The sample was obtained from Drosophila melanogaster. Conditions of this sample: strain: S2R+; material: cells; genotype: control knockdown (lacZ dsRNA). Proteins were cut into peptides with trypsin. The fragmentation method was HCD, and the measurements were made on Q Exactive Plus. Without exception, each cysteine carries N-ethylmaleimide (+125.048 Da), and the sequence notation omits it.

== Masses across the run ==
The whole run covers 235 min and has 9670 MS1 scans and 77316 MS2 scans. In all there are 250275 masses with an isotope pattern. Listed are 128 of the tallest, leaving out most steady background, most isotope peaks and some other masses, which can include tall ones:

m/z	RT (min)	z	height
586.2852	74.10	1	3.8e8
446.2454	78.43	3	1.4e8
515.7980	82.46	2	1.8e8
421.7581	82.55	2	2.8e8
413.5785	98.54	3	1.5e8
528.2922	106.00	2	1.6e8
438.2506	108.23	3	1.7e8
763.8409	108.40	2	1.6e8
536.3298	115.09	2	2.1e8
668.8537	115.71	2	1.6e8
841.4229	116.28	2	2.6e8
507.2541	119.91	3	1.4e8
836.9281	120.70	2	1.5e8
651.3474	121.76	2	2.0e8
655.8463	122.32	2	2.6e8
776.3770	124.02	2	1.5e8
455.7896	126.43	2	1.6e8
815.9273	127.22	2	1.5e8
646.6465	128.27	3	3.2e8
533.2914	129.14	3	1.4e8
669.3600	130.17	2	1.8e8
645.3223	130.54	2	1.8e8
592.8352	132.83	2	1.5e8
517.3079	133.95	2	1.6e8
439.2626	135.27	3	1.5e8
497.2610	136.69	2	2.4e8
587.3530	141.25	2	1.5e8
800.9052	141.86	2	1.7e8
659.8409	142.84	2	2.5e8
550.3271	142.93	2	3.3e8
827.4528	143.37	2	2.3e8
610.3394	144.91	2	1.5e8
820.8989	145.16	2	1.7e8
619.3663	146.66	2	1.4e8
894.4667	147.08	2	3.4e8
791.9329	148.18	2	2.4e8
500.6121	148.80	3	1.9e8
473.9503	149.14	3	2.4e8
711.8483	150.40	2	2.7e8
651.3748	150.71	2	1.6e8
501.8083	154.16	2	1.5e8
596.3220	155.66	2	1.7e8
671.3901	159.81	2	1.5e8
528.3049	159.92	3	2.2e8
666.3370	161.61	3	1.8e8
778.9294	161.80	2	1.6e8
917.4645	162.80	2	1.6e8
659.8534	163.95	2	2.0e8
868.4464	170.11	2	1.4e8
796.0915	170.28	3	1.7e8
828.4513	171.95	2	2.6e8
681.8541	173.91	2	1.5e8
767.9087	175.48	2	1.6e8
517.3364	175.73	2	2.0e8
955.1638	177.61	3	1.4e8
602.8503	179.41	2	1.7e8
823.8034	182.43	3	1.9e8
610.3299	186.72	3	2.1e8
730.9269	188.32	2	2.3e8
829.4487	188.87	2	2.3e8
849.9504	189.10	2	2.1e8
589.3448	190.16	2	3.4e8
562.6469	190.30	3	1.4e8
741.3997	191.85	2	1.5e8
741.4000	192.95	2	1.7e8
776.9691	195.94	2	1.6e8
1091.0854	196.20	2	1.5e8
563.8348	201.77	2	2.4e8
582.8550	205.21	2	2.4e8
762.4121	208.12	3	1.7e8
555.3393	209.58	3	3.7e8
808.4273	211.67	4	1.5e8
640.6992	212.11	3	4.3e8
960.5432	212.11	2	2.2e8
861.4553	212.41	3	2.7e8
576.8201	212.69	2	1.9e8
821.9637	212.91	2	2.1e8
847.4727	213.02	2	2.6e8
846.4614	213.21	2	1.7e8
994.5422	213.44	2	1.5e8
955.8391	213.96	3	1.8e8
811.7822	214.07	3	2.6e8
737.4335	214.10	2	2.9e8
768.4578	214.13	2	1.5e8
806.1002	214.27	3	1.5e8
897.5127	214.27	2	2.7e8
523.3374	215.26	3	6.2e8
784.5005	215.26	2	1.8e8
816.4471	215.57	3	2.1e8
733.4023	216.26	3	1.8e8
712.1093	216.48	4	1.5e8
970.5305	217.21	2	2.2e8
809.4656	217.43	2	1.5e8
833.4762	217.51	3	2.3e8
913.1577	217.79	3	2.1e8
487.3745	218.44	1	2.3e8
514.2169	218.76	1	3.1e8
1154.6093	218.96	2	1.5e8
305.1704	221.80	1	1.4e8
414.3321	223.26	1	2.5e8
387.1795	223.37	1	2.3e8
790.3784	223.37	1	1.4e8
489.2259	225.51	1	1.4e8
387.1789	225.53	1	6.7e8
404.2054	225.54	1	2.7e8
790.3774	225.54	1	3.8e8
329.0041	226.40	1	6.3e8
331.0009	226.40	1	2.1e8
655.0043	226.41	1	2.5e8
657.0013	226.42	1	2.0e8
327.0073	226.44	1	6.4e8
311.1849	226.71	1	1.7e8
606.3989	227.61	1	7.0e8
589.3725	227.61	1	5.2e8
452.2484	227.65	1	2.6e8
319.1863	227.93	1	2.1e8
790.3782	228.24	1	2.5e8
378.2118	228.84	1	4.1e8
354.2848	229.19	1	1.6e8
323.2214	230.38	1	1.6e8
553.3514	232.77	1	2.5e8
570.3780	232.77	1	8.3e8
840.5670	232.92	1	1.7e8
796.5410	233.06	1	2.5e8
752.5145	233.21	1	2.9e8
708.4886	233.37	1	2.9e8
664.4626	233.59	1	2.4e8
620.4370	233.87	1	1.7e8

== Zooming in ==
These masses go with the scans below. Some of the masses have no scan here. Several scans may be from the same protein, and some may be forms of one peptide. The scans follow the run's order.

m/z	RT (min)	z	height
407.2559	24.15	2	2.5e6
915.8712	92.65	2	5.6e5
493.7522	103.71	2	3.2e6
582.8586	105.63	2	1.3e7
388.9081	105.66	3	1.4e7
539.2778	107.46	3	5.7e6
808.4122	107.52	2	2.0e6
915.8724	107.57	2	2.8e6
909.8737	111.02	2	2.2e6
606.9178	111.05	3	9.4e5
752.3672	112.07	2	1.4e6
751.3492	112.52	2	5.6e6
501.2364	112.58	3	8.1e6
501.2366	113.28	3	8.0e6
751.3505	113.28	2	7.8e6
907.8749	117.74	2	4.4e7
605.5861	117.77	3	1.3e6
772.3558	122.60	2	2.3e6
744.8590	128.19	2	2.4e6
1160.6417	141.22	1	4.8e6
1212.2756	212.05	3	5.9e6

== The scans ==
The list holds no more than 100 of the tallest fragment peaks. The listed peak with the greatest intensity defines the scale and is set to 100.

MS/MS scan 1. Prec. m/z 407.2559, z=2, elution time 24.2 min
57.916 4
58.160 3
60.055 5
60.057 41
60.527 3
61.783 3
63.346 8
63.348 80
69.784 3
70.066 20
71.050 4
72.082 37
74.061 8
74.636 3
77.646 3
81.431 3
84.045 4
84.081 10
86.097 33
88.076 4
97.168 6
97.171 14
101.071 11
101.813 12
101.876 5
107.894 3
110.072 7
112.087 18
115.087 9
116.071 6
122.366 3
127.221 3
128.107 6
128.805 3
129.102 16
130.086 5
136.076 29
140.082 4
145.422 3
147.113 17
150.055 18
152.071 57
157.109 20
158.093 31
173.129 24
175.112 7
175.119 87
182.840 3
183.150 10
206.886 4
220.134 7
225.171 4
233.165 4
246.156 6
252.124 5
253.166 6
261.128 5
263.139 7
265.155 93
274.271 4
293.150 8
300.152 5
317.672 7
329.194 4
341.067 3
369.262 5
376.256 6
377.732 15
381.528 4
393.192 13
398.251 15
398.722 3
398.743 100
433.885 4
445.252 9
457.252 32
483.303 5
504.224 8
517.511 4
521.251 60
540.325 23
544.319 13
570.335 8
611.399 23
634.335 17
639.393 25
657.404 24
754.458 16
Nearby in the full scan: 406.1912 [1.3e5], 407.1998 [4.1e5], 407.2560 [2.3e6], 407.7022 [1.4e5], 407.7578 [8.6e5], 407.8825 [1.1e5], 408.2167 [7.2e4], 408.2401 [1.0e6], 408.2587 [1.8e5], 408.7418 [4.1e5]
What it could be: {"RLVGGGVR": "high, 99%"}
Fragment ions: p-NH3 2+ 398.743; y1 175.119; imm(V) 72.082; imm(L/I) 86.097; y1-NH3 158.093; b7 639.393; y7 657.404; b6 540.325; a7 611.399; y1-H2O 157.109; imm(R-NH3) 112.087; p-H2O 2+ 398.251; y6 544.319; y5 445.252; b2-NH3 253.166; b5 483.303; b3 369.262

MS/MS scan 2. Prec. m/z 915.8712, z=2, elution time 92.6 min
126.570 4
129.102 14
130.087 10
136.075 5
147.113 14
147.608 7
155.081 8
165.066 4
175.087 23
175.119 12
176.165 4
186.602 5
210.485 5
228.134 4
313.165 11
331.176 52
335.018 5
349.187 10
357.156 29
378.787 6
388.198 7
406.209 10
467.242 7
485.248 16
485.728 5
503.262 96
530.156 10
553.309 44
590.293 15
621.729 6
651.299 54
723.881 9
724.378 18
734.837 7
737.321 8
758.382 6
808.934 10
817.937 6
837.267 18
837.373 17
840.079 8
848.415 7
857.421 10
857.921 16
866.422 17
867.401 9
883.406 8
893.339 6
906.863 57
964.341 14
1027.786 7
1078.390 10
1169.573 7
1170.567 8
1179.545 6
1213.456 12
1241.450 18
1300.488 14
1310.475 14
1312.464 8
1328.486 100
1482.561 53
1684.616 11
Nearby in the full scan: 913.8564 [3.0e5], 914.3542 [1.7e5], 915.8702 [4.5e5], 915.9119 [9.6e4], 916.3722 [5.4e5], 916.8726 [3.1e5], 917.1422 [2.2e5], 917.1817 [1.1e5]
What it could be: {"CEGDYRDNYSPGW(+15.99)K": "fairly high, 90%"}
Fragment ions: b10 1328.486; y4 503.262; p-H2O 2+ 906.863; y10 2+ 651.299; b12 1482.561; y2-H2O 331.176; internal PGW(+15.99) 357.156; b9 1241.450; y4-H2O 485.248; y5 590.293; y1-H2O 129.102; b10-H2O 1310.475; a10 1300.488; y1 147.113; b7 964.341; a9 1213.456; y3 406.209; b4 530.156; y2 349.187; b8 1078.390; y1-NH3 130.087; y7 867.401; internal PG 155.081; y12 2+ 737.321; y3-H2O 388.198; imm(Y) 136.075

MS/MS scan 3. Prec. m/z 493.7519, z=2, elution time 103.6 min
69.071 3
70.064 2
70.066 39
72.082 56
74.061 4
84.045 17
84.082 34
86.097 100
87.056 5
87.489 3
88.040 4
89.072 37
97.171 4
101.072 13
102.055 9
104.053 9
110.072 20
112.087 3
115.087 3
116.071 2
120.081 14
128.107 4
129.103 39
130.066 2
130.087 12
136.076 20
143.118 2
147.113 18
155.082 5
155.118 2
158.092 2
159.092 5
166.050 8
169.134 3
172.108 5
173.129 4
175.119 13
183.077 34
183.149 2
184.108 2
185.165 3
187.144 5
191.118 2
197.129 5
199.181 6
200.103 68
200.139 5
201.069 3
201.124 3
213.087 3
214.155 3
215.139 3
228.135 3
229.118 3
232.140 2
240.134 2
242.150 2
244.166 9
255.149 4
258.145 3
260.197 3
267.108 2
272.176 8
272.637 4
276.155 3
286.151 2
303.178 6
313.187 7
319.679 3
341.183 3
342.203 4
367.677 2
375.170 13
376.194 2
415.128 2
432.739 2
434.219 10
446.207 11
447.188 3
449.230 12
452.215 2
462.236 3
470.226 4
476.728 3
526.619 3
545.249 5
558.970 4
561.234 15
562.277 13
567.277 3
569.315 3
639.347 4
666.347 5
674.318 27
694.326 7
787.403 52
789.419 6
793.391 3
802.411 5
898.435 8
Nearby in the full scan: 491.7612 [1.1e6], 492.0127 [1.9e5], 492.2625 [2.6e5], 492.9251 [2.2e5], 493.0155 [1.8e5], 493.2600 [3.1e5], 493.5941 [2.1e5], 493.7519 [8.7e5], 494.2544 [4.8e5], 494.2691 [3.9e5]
What it could be: {"AQLLDACK": "high, 99%"}
Fragment ions: imm(L/I) 86.097; b2 200.103; y6 787.403; y1-H2O 129.103; b2-NH3 183.077; imm(K-NH3) 84.082; y5 674.318; y1 147.113; imm(Q-NH3) 84.045; y4 561.234; imm(Q) 101.072; y2 375.170; y1-NH3 130.087; y7-H2O 2+ 449.230; y3 446.207; y7-NH3 898.435; b3 313.187; a2 172.108; internal LLD 342.203; imm(D) 88.040; internal DAC 415.128

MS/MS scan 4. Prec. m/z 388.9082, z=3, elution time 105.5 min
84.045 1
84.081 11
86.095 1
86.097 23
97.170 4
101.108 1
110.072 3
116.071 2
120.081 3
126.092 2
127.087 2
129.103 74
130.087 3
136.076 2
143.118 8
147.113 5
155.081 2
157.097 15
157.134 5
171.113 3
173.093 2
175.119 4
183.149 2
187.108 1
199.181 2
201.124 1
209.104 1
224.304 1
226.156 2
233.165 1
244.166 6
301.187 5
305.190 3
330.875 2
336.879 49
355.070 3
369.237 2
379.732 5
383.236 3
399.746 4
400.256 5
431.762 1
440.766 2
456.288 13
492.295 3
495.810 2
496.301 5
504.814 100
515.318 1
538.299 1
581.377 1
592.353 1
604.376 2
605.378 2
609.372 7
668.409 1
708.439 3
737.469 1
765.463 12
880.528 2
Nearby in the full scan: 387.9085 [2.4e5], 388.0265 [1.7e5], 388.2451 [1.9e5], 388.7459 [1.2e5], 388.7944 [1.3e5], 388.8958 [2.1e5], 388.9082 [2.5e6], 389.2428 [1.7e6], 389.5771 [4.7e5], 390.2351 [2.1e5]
What it could be: {"GVPLRLEVGPK": "high, 99%"}
Fragment ions: y9 2+ 504.814; a2 129.103; y9 3+ 336.879; imm(L/I) 86.097; b2 157.097; y8 2+ 456.288; b7 765.463; imm(K-NH3) 84.081; internal PLRLE 609.372; y2 244.166; y1 147.113; y4 400.256; y3 301.187; y9-NH3 2+ 496.301; y7 2+ 399.746; b7 2+ 383.236; internal PLRLEV 708.439; y1-NH3 130.087; internal GP 155.081; y9-H2O 2+ 495.810; internal GP-CO 127.087; a3 226.156; imm(E-H2O) 84.045; a7 737.469; imm(K) 101.108

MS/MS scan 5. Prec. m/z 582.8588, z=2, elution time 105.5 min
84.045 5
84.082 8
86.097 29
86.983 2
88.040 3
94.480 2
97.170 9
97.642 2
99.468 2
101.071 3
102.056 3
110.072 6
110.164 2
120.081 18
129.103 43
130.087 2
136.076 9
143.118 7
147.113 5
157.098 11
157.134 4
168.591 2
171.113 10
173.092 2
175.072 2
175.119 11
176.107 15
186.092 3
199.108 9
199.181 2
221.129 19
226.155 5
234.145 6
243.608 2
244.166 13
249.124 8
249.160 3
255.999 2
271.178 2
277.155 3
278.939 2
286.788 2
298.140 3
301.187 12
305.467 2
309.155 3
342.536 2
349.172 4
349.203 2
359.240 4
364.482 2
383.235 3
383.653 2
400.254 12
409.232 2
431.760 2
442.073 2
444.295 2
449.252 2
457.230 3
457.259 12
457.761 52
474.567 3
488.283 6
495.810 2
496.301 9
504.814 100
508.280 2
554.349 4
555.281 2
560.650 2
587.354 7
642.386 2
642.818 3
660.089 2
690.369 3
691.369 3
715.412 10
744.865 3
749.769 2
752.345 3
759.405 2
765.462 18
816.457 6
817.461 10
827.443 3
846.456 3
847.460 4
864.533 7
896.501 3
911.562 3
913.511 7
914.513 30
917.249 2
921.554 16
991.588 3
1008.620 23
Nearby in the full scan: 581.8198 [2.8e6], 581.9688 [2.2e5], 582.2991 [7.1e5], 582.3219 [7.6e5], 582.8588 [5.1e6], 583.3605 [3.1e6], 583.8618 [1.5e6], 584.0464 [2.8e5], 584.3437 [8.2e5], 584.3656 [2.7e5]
The same neutral mass as scan 4, at another charge and at about the same time. Shared peaks include scan 4's b2, b7, b7 2+, y1, y2, y3, y4 and y9 2+.
What it could be: {"GVPLRLEVGPK": "high, 99%"}
Fragment ions: y9 2+ 504.814; a2 129.103; imm(L/I) 86.097; y9 1008.620; b7 765.462; b9 921.554; y2 244.166; y3 301.187; y4 400.254; b2 157.098; y9-NH3 2+ 496.301; imm(K-NH3) 84.082; b8 864.533; y1 147.113; imm(E-H2O) 84.045; a3 226.155; y10 2+ 554.349; y8 911.562; imm(E) 102.056; b7 2+ 383.235; y9-NH3 991.588; y6 642.386; y9-H2O 2+ 495.810; y1-NH3 130.087
Probable second peptide in the scan: FTPTQVEAIR (2+), giving y1 175.119; b2 249.124; y3 359.240; y4 488.283; y5 587.354; y6 715.412; y7 816.457; y8 913.511

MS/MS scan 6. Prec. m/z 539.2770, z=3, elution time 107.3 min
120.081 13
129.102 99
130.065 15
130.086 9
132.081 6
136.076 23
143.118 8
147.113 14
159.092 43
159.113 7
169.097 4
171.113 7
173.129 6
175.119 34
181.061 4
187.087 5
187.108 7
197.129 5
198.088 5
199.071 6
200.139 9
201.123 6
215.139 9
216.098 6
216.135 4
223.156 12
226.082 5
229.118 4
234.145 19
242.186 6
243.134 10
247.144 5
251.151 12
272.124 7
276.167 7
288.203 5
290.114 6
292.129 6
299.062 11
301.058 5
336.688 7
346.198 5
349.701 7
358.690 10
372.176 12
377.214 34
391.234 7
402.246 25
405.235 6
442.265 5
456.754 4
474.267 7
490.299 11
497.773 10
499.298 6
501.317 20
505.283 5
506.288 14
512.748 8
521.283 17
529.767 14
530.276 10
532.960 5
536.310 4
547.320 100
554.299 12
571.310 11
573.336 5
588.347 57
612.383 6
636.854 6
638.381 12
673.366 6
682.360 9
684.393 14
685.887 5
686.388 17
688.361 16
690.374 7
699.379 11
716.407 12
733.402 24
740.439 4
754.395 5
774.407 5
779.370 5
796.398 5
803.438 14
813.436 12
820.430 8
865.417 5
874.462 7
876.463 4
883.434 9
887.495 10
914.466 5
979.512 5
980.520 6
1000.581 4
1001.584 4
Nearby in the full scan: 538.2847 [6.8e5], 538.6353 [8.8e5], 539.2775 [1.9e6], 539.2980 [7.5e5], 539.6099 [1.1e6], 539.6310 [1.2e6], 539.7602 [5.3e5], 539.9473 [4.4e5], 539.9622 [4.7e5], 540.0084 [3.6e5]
What it could be: {"KYVYQNSWGITTR": "high, 99%"}
Fragment ions: y5 547.320; imm(W) 159.092; y3 377.214; y1 175.119; y6 733.402; imm(Y) 136.076; b4 554.299; y4 490.299; y6-NH3 2+ 358.690; b5 682.360; b7 883.434; y7 820.430; b3 391.234; y2 276.167; b6 796.398; b7-H2O 865.417; b6-NH3 779.370

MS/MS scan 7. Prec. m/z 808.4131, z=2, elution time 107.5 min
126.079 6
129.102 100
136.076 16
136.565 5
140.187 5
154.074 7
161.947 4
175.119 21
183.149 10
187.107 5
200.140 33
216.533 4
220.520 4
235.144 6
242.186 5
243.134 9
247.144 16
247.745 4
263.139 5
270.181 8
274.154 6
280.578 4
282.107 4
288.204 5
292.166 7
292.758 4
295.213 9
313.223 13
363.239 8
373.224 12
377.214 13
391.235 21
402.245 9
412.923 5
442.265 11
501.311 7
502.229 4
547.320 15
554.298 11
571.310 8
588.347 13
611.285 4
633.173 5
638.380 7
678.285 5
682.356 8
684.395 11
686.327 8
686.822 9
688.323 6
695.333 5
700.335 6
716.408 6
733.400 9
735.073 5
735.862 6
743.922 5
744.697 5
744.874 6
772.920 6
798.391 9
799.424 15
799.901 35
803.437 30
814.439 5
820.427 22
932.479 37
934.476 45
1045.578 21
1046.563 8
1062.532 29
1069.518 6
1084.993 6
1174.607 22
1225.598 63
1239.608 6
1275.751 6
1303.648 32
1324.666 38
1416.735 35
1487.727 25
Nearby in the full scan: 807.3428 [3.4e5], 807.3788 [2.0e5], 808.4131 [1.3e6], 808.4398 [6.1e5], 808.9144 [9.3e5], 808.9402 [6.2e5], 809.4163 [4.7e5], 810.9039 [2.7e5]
The same neutral mass as scan 6, in a different charge state and at about the same time. Shared peaks include that scan's b3, b4, b5, y1, y3, y5, y6 and y7.
What it could be: {"KYVYQNSWGITTR": "high, 99%"}
Fragment ions: y10 1225.598; y8 934.476; y11 1324.666; p-NH3 2+ 799.901; y9 1062.532; y12 1487.727; y7 820.427; y1 175.119; b3 391.235; imm(Y) 136.076; y5 547.320; y3 377.214; b3-H2O 373.224; b4 554.298; y6 733.400; b5 682.356; a3 363.239; b2 292.166; internal YV-CO 235.144; b2-H2O 274.154; b10 1239.608; b8 1069.518; internal YV 263.139
Probable second peptide in the scan: AKLEELESQSVNLR (2+), giving b2 200.140; y2 288.204; b3 313.223; y3 402.245; b4 442.265; y4 501.311; b5 571.310; y5 588.347; b6 684.395; y6 716.408; y7 803.437; y8 932.479; y10 1174.607; y11 1303.648; y12 1416.735

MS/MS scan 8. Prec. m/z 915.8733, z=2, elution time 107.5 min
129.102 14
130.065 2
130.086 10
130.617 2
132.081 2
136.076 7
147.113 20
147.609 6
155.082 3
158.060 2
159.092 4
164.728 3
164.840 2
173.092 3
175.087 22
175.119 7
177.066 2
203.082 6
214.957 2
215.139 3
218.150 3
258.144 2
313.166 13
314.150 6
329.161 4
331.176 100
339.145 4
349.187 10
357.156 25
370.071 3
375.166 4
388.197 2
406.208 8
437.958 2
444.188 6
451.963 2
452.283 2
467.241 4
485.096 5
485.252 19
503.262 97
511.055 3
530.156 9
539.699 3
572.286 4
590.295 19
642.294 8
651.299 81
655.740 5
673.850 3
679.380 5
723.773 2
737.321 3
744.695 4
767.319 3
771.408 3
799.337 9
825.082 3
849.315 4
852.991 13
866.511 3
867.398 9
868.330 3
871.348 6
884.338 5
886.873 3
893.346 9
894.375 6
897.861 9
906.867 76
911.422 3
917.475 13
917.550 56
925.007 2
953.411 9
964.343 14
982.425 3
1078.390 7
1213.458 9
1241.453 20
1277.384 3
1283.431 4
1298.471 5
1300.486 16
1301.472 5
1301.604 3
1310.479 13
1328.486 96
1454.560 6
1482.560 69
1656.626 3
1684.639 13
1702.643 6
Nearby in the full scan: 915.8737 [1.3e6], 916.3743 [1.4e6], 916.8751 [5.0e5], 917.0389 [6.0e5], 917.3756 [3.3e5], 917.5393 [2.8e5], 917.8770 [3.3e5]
Same precursor as scan 2, but 15 min later. The peaks in common include scan 2's y1, y2, y3, y4, y5, y7, y10 2+ and y12 2+.
What it could be: {"CEGDYRDNYSPGW(+15.99)K": "fairly high, 90%"}
Fragment ions: y2-H2O 331.176; y4 503.262; b10 1328.486; y10 2+ 651.299; p-H2O 2+ 906.867; b12 1482.560; internal PGW(+15.99) 357.156; y1 147.113; b9 1241.453; y4-H2O 485.252; y5 590.295; a10 1300.486; y1-H2O 129.102; b7 964.343; b10-H2O 1310.479; b13 1684.639; y2 349.187; y1-NH3 130.086; a9 1213.458; y7 867.398; b4 530.156; y10-H2O 2+ 642.294; y3 406.208; imm(Y) 136.076; b8 1078.390; a12 1454.560; internal SPGW(+15.99) 444.188; b10-H2O 2+ 655.740; imm(W) 159.092; b6 849.315; y5-H2O 572.286; internal PG 155.082; y12 2+ 737.321; b8 2+ 539.699; y8 982.425; y3-H2O 388.197

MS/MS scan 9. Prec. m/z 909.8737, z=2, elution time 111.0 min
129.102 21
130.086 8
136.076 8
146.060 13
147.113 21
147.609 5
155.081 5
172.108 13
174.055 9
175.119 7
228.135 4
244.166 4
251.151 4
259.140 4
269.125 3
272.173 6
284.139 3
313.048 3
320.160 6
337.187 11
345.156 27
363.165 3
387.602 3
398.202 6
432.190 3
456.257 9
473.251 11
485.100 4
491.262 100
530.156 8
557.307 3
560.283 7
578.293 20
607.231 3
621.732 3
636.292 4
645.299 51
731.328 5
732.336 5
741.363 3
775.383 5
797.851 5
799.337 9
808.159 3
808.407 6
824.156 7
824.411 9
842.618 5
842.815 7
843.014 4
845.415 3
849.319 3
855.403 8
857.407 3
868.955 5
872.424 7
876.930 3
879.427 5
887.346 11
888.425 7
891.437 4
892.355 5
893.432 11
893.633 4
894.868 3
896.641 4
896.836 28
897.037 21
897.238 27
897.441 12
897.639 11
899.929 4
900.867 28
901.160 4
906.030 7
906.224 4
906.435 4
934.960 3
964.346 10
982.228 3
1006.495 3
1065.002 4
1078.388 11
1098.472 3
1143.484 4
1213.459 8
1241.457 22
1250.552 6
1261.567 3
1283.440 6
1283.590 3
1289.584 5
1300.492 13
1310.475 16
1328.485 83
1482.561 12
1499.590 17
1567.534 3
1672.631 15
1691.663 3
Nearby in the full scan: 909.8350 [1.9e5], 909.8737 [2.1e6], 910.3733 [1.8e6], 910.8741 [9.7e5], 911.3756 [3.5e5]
Relative to scan 2, the neutral mass is about 12.00 Da lighter. Recurring here: that scan's b4, b7, b8, b9, b10, b12 and y1. Shifted by that mass, divided by the ion's charge: scan 2's y2 to 337.187, y4 to 491.262, y5 to 578.293, y7 to 855.403, y10 2+ to 645.299.
What it could be: {"CEGDYRDNYSPGW(+3.99)K": "fairly high, 90%"}
Fragment ions: y4 491.262; b10 1328.485; y10 2+ 645.299; p-H2O 2+ 900.867; internal PGW(+3.99) 345.156; b9 1241.457; y1-H2O 129.102; y1 147.113; y5 578.293; b10-H2O 1310.475; b13 1672.631; a10 1300.492; b12 1482.561; y2 337.187; y4-H2O 473.251; b8 1078.388; b7 964.346; y1-NH3 130.086; imm(Y) 136.076; b4 530.156; y7 855.403; a9 1213.459; y5-H2O 560.283; y2-NH3 320.160; internal PG 155.081; y12 2+ 731.328; y10 1289.584; y10-H2O 2+ 636.292; y6 741.363; internal SPGW(+3.99) 432.190; b6 849.319

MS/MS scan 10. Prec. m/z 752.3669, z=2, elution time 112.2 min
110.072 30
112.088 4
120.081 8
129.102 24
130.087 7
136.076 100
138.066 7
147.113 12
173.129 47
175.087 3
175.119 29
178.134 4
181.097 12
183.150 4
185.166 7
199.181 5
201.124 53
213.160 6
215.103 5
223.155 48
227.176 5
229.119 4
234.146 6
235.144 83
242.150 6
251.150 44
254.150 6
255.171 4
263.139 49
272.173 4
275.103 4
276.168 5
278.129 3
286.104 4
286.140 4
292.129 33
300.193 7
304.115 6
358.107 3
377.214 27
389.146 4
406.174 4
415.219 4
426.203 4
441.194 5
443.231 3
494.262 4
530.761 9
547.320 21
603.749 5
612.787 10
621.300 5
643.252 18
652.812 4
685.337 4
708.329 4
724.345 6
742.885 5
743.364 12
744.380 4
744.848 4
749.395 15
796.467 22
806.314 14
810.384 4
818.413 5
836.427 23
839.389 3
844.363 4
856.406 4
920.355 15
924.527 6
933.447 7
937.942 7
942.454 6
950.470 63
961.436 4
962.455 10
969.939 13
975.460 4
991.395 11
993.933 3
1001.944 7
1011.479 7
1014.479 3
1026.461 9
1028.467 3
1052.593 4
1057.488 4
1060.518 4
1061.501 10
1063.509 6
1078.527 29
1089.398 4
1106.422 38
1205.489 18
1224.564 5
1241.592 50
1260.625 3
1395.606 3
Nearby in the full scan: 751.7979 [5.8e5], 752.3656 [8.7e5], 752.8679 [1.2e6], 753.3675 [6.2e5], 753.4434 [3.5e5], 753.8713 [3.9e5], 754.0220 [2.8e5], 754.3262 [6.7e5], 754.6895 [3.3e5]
Relative to scan 6, the neutral mass is about 112.09 Da lighter. Shared peaks include scan 6's y1, y2, y3 and y5.
What it could be: {"YVYQNSW(+15.99)GITTR": "fairly high, 90%"}
Fragment ions: imm(Y) 136.076; a2 235.144; y8 950.470; y10 1241.592; b2 263.139; internal YQ 292.129; y1 175.119; y9 1078.527; y3 377.214; y7 836.427; y5 547.320; y6 749.395; p-H2O 2+ 743.364; y9-NH3 1061.501; y10-NH3 2+ 612.787; y9-H2O 2+ 530.761; y8-NH3 933.447; y10-NH3 1224.564; y2 276.168; y10 2+ 621.300; y7-H2O 818.413; imm(R-NH3) 112.088; b3 426.203; internal YQN 406.174; y9-H2O 1060.518

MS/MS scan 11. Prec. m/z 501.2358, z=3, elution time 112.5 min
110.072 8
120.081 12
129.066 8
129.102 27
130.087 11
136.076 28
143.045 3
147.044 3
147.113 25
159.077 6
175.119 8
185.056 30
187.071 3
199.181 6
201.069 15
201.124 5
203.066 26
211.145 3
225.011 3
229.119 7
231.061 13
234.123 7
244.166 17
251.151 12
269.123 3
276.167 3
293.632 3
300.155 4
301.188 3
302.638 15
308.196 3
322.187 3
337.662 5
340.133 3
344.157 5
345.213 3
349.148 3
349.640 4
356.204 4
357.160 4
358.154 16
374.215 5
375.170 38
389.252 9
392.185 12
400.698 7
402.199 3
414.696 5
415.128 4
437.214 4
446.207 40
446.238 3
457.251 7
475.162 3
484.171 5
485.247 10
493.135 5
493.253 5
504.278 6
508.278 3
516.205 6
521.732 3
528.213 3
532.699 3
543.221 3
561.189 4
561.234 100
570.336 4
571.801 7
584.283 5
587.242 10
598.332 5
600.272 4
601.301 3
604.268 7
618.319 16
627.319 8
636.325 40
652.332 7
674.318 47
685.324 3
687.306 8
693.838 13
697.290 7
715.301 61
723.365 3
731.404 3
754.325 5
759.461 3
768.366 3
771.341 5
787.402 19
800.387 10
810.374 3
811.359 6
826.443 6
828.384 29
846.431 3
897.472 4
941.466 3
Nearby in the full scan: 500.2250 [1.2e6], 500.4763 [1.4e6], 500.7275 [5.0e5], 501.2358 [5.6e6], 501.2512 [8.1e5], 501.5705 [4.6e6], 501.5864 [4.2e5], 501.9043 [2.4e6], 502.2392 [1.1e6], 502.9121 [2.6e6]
Compared with scan 3, the neutral mass is about 515.20 Da heavier. Recurring here: scan 3's y1, y2, y3, y4, y5 and y6. Shifted by that mass: that scan's b2 to 715.301 (b6 here), b3 to 828.384 (b7 here).
What it could be: {"DDERAQLLDACK": "high, 99%"}
Fragment ions: y4 561.234; b6 715.301; y5 674.318; y10 2+ 636.325; y3 446.207; y2 375.170; b7 828.384; y1-H2O 129.102; a2 203.066; y1 147.113; y6 787.402; b6 2+ 358.154; y11 2+ 693.838; b2 231.061; y1-NH3 130.087; b5 587.242; internal ERAQ 485.247; a7 800.387; a6 687.306; y10-H2O 2+ 627.319; internal LD 229.119; b6-H2O 697.290; y9 2+ 571.801; b4 516.205; b7-NH3 811.359; internal DA-CO 159.077; internal LD-CO 201.124; b7 2+ 414.696; y5 2+ 337.662; y2-H2O 357.160; internal LDA 300.155; b6-NH3 2+ 349.640; internal DAC 415.128; internal RAQ 356.204; b6-H2O 2+ 349.148; internal LDAC 528.213; b7-H2O 810.374; y11-NH3 2+ 685.324; b8 941.466; y4-H2O 543.221; internal DA 187.071

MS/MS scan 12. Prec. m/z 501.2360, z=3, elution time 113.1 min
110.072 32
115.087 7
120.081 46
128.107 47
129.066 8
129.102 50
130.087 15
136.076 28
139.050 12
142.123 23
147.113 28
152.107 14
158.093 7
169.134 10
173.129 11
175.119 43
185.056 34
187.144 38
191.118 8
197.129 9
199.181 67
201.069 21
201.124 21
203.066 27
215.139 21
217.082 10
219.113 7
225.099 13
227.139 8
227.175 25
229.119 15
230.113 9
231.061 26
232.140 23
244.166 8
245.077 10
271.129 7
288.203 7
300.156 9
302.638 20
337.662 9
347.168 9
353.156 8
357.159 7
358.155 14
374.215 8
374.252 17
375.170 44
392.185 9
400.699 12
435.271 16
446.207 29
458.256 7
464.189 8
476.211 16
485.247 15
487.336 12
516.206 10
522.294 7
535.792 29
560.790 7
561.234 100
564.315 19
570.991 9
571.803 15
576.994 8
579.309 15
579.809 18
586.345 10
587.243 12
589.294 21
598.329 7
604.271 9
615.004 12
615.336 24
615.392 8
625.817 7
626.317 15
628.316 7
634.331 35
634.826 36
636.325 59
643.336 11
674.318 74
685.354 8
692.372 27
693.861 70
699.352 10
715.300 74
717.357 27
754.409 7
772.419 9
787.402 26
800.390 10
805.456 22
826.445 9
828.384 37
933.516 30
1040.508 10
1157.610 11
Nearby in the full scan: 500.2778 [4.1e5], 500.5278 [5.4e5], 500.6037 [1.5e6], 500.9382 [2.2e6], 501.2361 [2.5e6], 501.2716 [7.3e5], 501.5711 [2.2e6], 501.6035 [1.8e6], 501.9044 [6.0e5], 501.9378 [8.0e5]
Same precursor as scan 11. Recurring here: scan 11's y2, y3, y4, y5, y5 2+, y6, y9 2+ and y10 2+.
What it could be: {"DDERAQLLDACK": "high, 99%"}
Fragment ions: y4 561.234; y5 674.318; b6 715.300; y10 2+ 636.325; y1-H2O 129.102; y2 375.170; b7 828.384; y3 446.207; y1 147.113; a2 203.066; y6 787.402; b2 231.061; y1-NH3 130.087; internal ERAQ 485.247; y9 2+ 571.803; b6 2+ 358.155; b5 587.243; a7 800.390; b4 516.206; y5 2+ 337.662; internal LDA 300.156; y2-H2O 357.159
Probable second peptide in the scan: LTQSHQLQEFLR (3+), giving y1 175.119; b2 215.139; y2 288.203; y3 435.271; y4 564.315; y5 692.372; y6 805.456; y7 933.516; y9 1157.610

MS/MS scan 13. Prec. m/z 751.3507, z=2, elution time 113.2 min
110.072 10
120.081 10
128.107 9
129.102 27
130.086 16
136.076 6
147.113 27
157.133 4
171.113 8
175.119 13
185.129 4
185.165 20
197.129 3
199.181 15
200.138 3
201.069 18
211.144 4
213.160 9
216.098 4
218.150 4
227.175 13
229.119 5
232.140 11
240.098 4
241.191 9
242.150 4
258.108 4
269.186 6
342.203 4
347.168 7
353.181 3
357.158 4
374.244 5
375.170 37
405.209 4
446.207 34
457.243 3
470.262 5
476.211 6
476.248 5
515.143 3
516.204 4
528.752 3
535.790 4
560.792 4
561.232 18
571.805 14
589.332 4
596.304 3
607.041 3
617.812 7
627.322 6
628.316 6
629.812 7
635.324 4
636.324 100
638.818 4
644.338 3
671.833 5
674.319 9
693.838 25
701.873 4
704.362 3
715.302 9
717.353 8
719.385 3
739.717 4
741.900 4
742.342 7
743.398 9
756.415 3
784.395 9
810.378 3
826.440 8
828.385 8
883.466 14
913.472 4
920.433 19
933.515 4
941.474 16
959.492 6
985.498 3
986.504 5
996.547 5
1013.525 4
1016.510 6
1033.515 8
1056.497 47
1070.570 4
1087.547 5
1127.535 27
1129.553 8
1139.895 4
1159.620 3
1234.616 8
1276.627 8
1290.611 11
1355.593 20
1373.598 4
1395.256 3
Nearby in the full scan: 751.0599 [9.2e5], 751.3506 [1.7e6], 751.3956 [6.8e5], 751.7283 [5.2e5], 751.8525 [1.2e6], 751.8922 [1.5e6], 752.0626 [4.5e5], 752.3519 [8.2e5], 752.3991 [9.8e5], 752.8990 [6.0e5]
The same neutral mass as scan 12, at another charge and at about the same time. The peaks in common include that scan's b7, y1, y2, y3, y4, y5, y9 2+ and y10 2+.
What it could be: {"DDERAQLLDACK": "high, 99%"}
Fragment ions: y10 2+ 636.324; b9 1056.497; y2 375.170; y3 446.207; y1-H2O 129.102; y1 147.113; b10 1127.535; y11 2+ 693.838; b11 1355.593; y4 561.232; b8 941.474; y1-NH3 130.086; internal LL-CO 199.181; y9 2+ 571.805; internal LL 227.175; b6 715.302; y5 674.319; b7 828.385; p-H2O 2+ 742.342; y10-H2O 2+ 627.322; y8 986.504; internal LD 229.119; b4 516.204; a8 913.472; y2-H2O 357.158; internal QL 242.150; b7-H2O 810.378; b9 2+ 528.752
Probable second peptide in the scan: VIEQLSEDLAGNSK (2+), giving b2 213.160; b3 342.203; y4 405.209; b4 470.262; y5 476.248; y6 589.332; y7 704.362; y9 920.433; y10 1033.515; y12 1290.611

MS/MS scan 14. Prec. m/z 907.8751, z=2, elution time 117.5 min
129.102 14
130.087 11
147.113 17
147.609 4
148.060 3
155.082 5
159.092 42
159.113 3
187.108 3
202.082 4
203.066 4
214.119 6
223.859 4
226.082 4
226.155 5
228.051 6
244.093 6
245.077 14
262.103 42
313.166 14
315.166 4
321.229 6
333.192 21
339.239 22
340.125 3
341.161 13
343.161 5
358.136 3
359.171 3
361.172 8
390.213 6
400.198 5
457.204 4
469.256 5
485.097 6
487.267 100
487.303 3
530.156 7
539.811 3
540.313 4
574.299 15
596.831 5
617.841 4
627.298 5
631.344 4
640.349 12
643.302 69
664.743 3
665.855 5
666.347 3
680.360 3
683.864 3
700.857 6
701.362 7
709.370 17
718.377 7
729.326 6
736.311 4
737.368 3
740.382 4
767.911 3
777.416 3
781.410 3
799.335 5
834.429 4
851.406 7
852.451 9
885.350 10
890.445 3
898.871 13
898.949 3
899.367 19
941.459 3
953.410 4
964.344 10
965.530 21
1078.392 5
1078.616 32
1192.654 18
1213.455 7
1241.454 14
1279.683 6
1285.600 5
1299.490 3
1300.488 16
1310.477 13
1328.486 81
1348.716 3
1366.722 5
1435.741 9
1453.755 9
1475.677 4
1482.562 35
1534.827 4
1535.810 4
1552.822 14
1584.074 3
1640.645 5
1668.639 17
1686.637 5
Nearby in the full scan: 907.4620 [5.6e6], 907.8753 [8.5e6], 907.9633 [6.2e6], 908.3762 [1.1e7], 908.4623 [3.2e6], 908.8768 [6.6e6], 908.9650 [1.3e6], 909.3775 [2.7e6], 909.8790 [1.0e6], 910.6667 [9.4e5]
Relative to scan 9, this peptide measures about 4.00 Da lighter. Shared peaks include scan 9's b4, b7, b8, b9, b10, b12 and y1. Moved by the same mass: scan 9's b13 to 1668.639, y2 to 333.192, y4 to 487.267, y5 to 574.299, y6 to 737.368.
What it could be: {"CEGDYRDNYSPGWK": "high, 99%"}
Fragment ions: y4 487.267; b10 1328.486; y10 2+ 643.302; imm(W) 159.092; b12 1482.562; y2 333.192; p-NH3 2+ 899.367; b13 1668.639; y1 147.113; a10 1300.488; y5 574.299; b9 1241.454; y1-H2O 129.102; b10-H2O 1310.477; internal PGW 341.161; p-H2O 2+ 898.871; y1-NH3 130.087; b7 964.344; a9 1213.455; b4 530.156; y7 851.406; y3 390.213; y12 2+ 729.326; a13 1640.645; y4-H2O 469.256; internal PG 155.082; b8 1078.392; y10 1285.600; b10 2+ 664.743; y6 737.368
Probable second peptide in the scan: KPIPEDTALLNSSSVNE (2+), giving y1 148.060; b2 226.155; y2 262.103; b3 339.239; y3 361.172; b6 680.360; y7 736.311; b7 781.410; b8 852.451; b9 965.530; b10 1078.616; b11 1192.654; b12 1279.683; b13 1366.722; b14 1453.755; b15 1552.822

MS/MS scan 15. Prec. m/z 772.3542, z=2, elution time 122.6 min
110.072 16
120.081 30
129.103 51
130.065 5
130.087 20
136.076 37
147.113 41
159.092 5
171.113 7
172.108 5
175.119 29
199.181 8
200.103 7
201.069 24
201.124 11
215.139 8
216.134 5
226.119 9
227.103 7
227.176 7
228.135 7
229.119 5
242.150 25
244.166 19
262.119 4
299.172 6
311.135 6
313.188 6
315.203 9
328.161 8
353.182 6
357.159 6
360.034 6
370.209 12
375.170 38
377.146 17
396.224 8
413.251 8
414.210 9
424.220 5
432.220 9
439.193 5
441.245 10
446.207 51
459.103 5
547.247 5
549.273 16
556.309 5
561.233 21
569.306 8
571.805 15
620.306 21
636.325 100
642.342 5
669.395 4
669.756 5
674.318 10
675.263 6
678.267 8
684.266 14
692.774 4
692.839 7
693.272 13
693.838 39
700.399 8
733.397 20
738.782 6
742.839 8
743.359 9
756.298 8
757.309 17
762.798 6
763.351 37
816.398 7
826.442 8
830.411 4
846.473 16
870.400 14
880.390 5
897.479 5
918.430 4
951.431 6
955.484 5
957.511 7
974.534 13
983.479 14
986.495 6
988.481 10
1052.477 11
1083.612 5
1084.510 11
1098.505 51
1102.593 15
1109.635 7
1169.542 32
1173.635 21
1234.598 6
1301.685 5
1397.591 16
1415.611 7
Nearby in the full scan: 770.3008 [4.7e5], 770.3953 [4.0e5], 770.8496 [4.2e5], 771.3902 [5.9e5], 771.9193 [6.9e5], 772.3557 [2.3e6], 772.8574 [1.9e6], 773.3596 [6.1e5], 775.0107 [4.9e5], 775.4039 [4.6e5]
Against scan 13, the neutral mass is about 42.01 Da heavier. The peaks in common include scan 13's y2, y3, y4, y5, y8, y9 2+, y10 2+ and y11 2+. Shifted by that mass: scan 13's b6 to 757.309, b7 to 870.400, b8 to 983.479, b9 to 1098.505, b10 to 1169.542.
What it could be: {"(+42.01)-DDERAQLLDACK": "medium, 75%"}
Fragment ions: y10 2+ 636.325; y1-H2O 129.103; y3 446.207; b9 1098.505; y1 147.113; y11 2+ 693.838; y2 375.170; p-H2O 2+ 763.351; b10 1169.542; y4 561.233; y1-NH3 130.087; b6 757.309; b11 1397.591; y9 2+ 571.805; b8 983.479; b7 870.400; y5 674.318; internal AQL 313.188; y2-H2O 357.159; y8 986.495; a8 955.484

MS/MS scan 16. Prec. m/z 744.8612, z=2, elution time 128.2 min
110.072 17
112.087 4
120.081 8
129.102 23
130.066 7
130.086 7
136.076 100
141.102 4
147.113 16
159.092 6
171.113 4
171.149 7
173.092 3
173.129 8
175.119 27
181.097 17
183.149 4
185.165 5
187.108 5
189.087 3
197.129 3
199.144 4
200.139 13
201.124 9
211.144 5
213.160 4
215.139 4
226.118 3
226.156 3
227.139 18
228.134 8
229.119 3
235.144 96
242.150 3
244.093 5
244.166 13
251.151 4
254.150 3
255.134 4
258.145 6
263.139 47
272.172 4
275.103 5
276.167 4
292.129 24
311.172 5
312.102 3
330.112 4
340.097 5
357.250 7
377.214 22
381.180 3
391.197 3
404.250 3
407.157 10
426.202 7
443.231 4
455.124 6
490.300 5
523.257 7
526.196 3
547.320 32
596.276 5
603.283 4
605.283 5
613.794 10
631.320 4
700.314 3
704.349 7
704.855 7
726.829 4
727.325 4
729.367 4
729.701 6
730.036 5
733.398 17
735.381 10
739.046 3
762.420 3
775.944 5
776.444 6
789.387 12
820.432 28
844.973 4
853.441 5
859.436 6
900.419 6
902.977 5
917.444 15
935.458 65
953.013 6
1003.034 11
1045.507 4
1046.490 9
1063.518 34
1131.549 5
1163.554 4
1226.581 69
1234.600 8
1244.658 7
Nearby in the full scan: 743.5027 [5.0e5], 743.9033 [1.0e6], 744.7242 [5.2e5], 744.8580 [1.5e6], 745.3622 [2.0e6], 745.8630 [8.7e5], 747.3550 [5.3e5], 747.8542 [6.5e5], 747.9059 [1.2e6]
Compared with scan 10, this peptide measures about 15.01 Da lighter. The peaks in common include that scan's b2, b3, y1, y2, y3 and y5. Moved by the same mass, divided by the ion's charge: scan 10's y8 to 935.458, y9 to 1063.518, y10 to 1226.581, y10 2+ to 613.794.
What it could be: {"YVYQN(+0.98)SWGITTR": "high, 99%"}
Fragment ions: imm(Y) 136.076; a2 235.144; y10 1226.581; y8 935.458; b2 263.139; y9 1063.518; y5 547.320; y7 820.432; y1 175.119; internal YQ 292.129; y3 377.214; y6 733.398; y8-H2O 917.444; y10 2+ 613.794; internal YQN(+0.98) 407.157; y9-NH3 1046.490; b3 426.202; y9-H2O 2+ 523.257; imm(W) 159.092; internal QN(+0.98) 244.093; y10-NH3 2+ 605.283; y4 490.300; y2 276.167; internal IT 215.139; y9-H2O 1045.507; internal GI 171.113; imm(R-NH3) 112.087; internal VYQ 391.197; internal IT-H2O 197.129

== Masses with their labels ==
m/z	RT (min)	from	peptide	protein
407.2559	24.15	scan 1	RLVGGGVR	GluProRS
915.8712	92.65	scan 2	CEGDYRDNYSPGW(+15.99)K	GluProRS
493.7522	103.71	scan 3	AQLLDACK	GluProRS
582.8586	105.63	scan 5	GVPLRLEVGPK	GluProRS
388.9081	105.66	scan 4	GVPLRLEVGPK	GluProRS
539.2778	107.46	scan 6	KYVYQNSWGITTR	GluProRS
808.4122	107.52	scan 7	KYVYQNSWGITTR	GluProRS
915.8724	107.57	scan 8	CEGDYRDNYSPGW(+15.99)K	GluProRS
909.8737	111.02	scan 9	CEGDYRDNYSPGW(+3.99)K	GluProRS
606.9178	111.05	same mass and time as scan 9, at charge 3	CEGDYRDNYSPGW(+3.99)K	GluProRS
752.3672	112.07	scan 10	YVYQNSW(+15.99)GITTR	GluProRS
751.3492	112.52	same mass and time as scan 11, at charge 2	DDERAQLLDACK	GluProRS
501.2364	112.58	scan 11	DDERAQLLDACK	GluProRS
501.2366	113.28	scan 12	DDERAQLLDACK	GluProRS
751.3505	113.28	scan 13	DDERAQLLDACK	GluProRS
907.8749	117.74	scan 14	CEGDYRDNYSPGWK	GluProRS
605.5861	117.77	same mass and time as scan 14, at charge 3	CEGDYRDNYSPGWK	GluProRS
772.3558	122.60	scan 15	(+42.01)-DDERAQLLDACK (uncertain)	GluProRS, if the peptide is right
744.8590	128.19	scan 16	YVYQN(+0.98)SWGITTR	GluProRS
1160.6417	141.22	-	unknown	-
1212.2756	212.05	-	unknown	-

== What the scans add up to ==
- Scans 1, 2, 3, 4, 5, 6, 7, 8, 9, 10, 11, 12, 13, 14 and 16: 7 peptides of Bifunctional glutamate/proline--tRNA ligase (GluProRS, P28668). These scans cover residues 1466-1478, 1517-1528, 1533-1554 and 1562-1572 of its 1714 residues. Scan 15 may belong here too.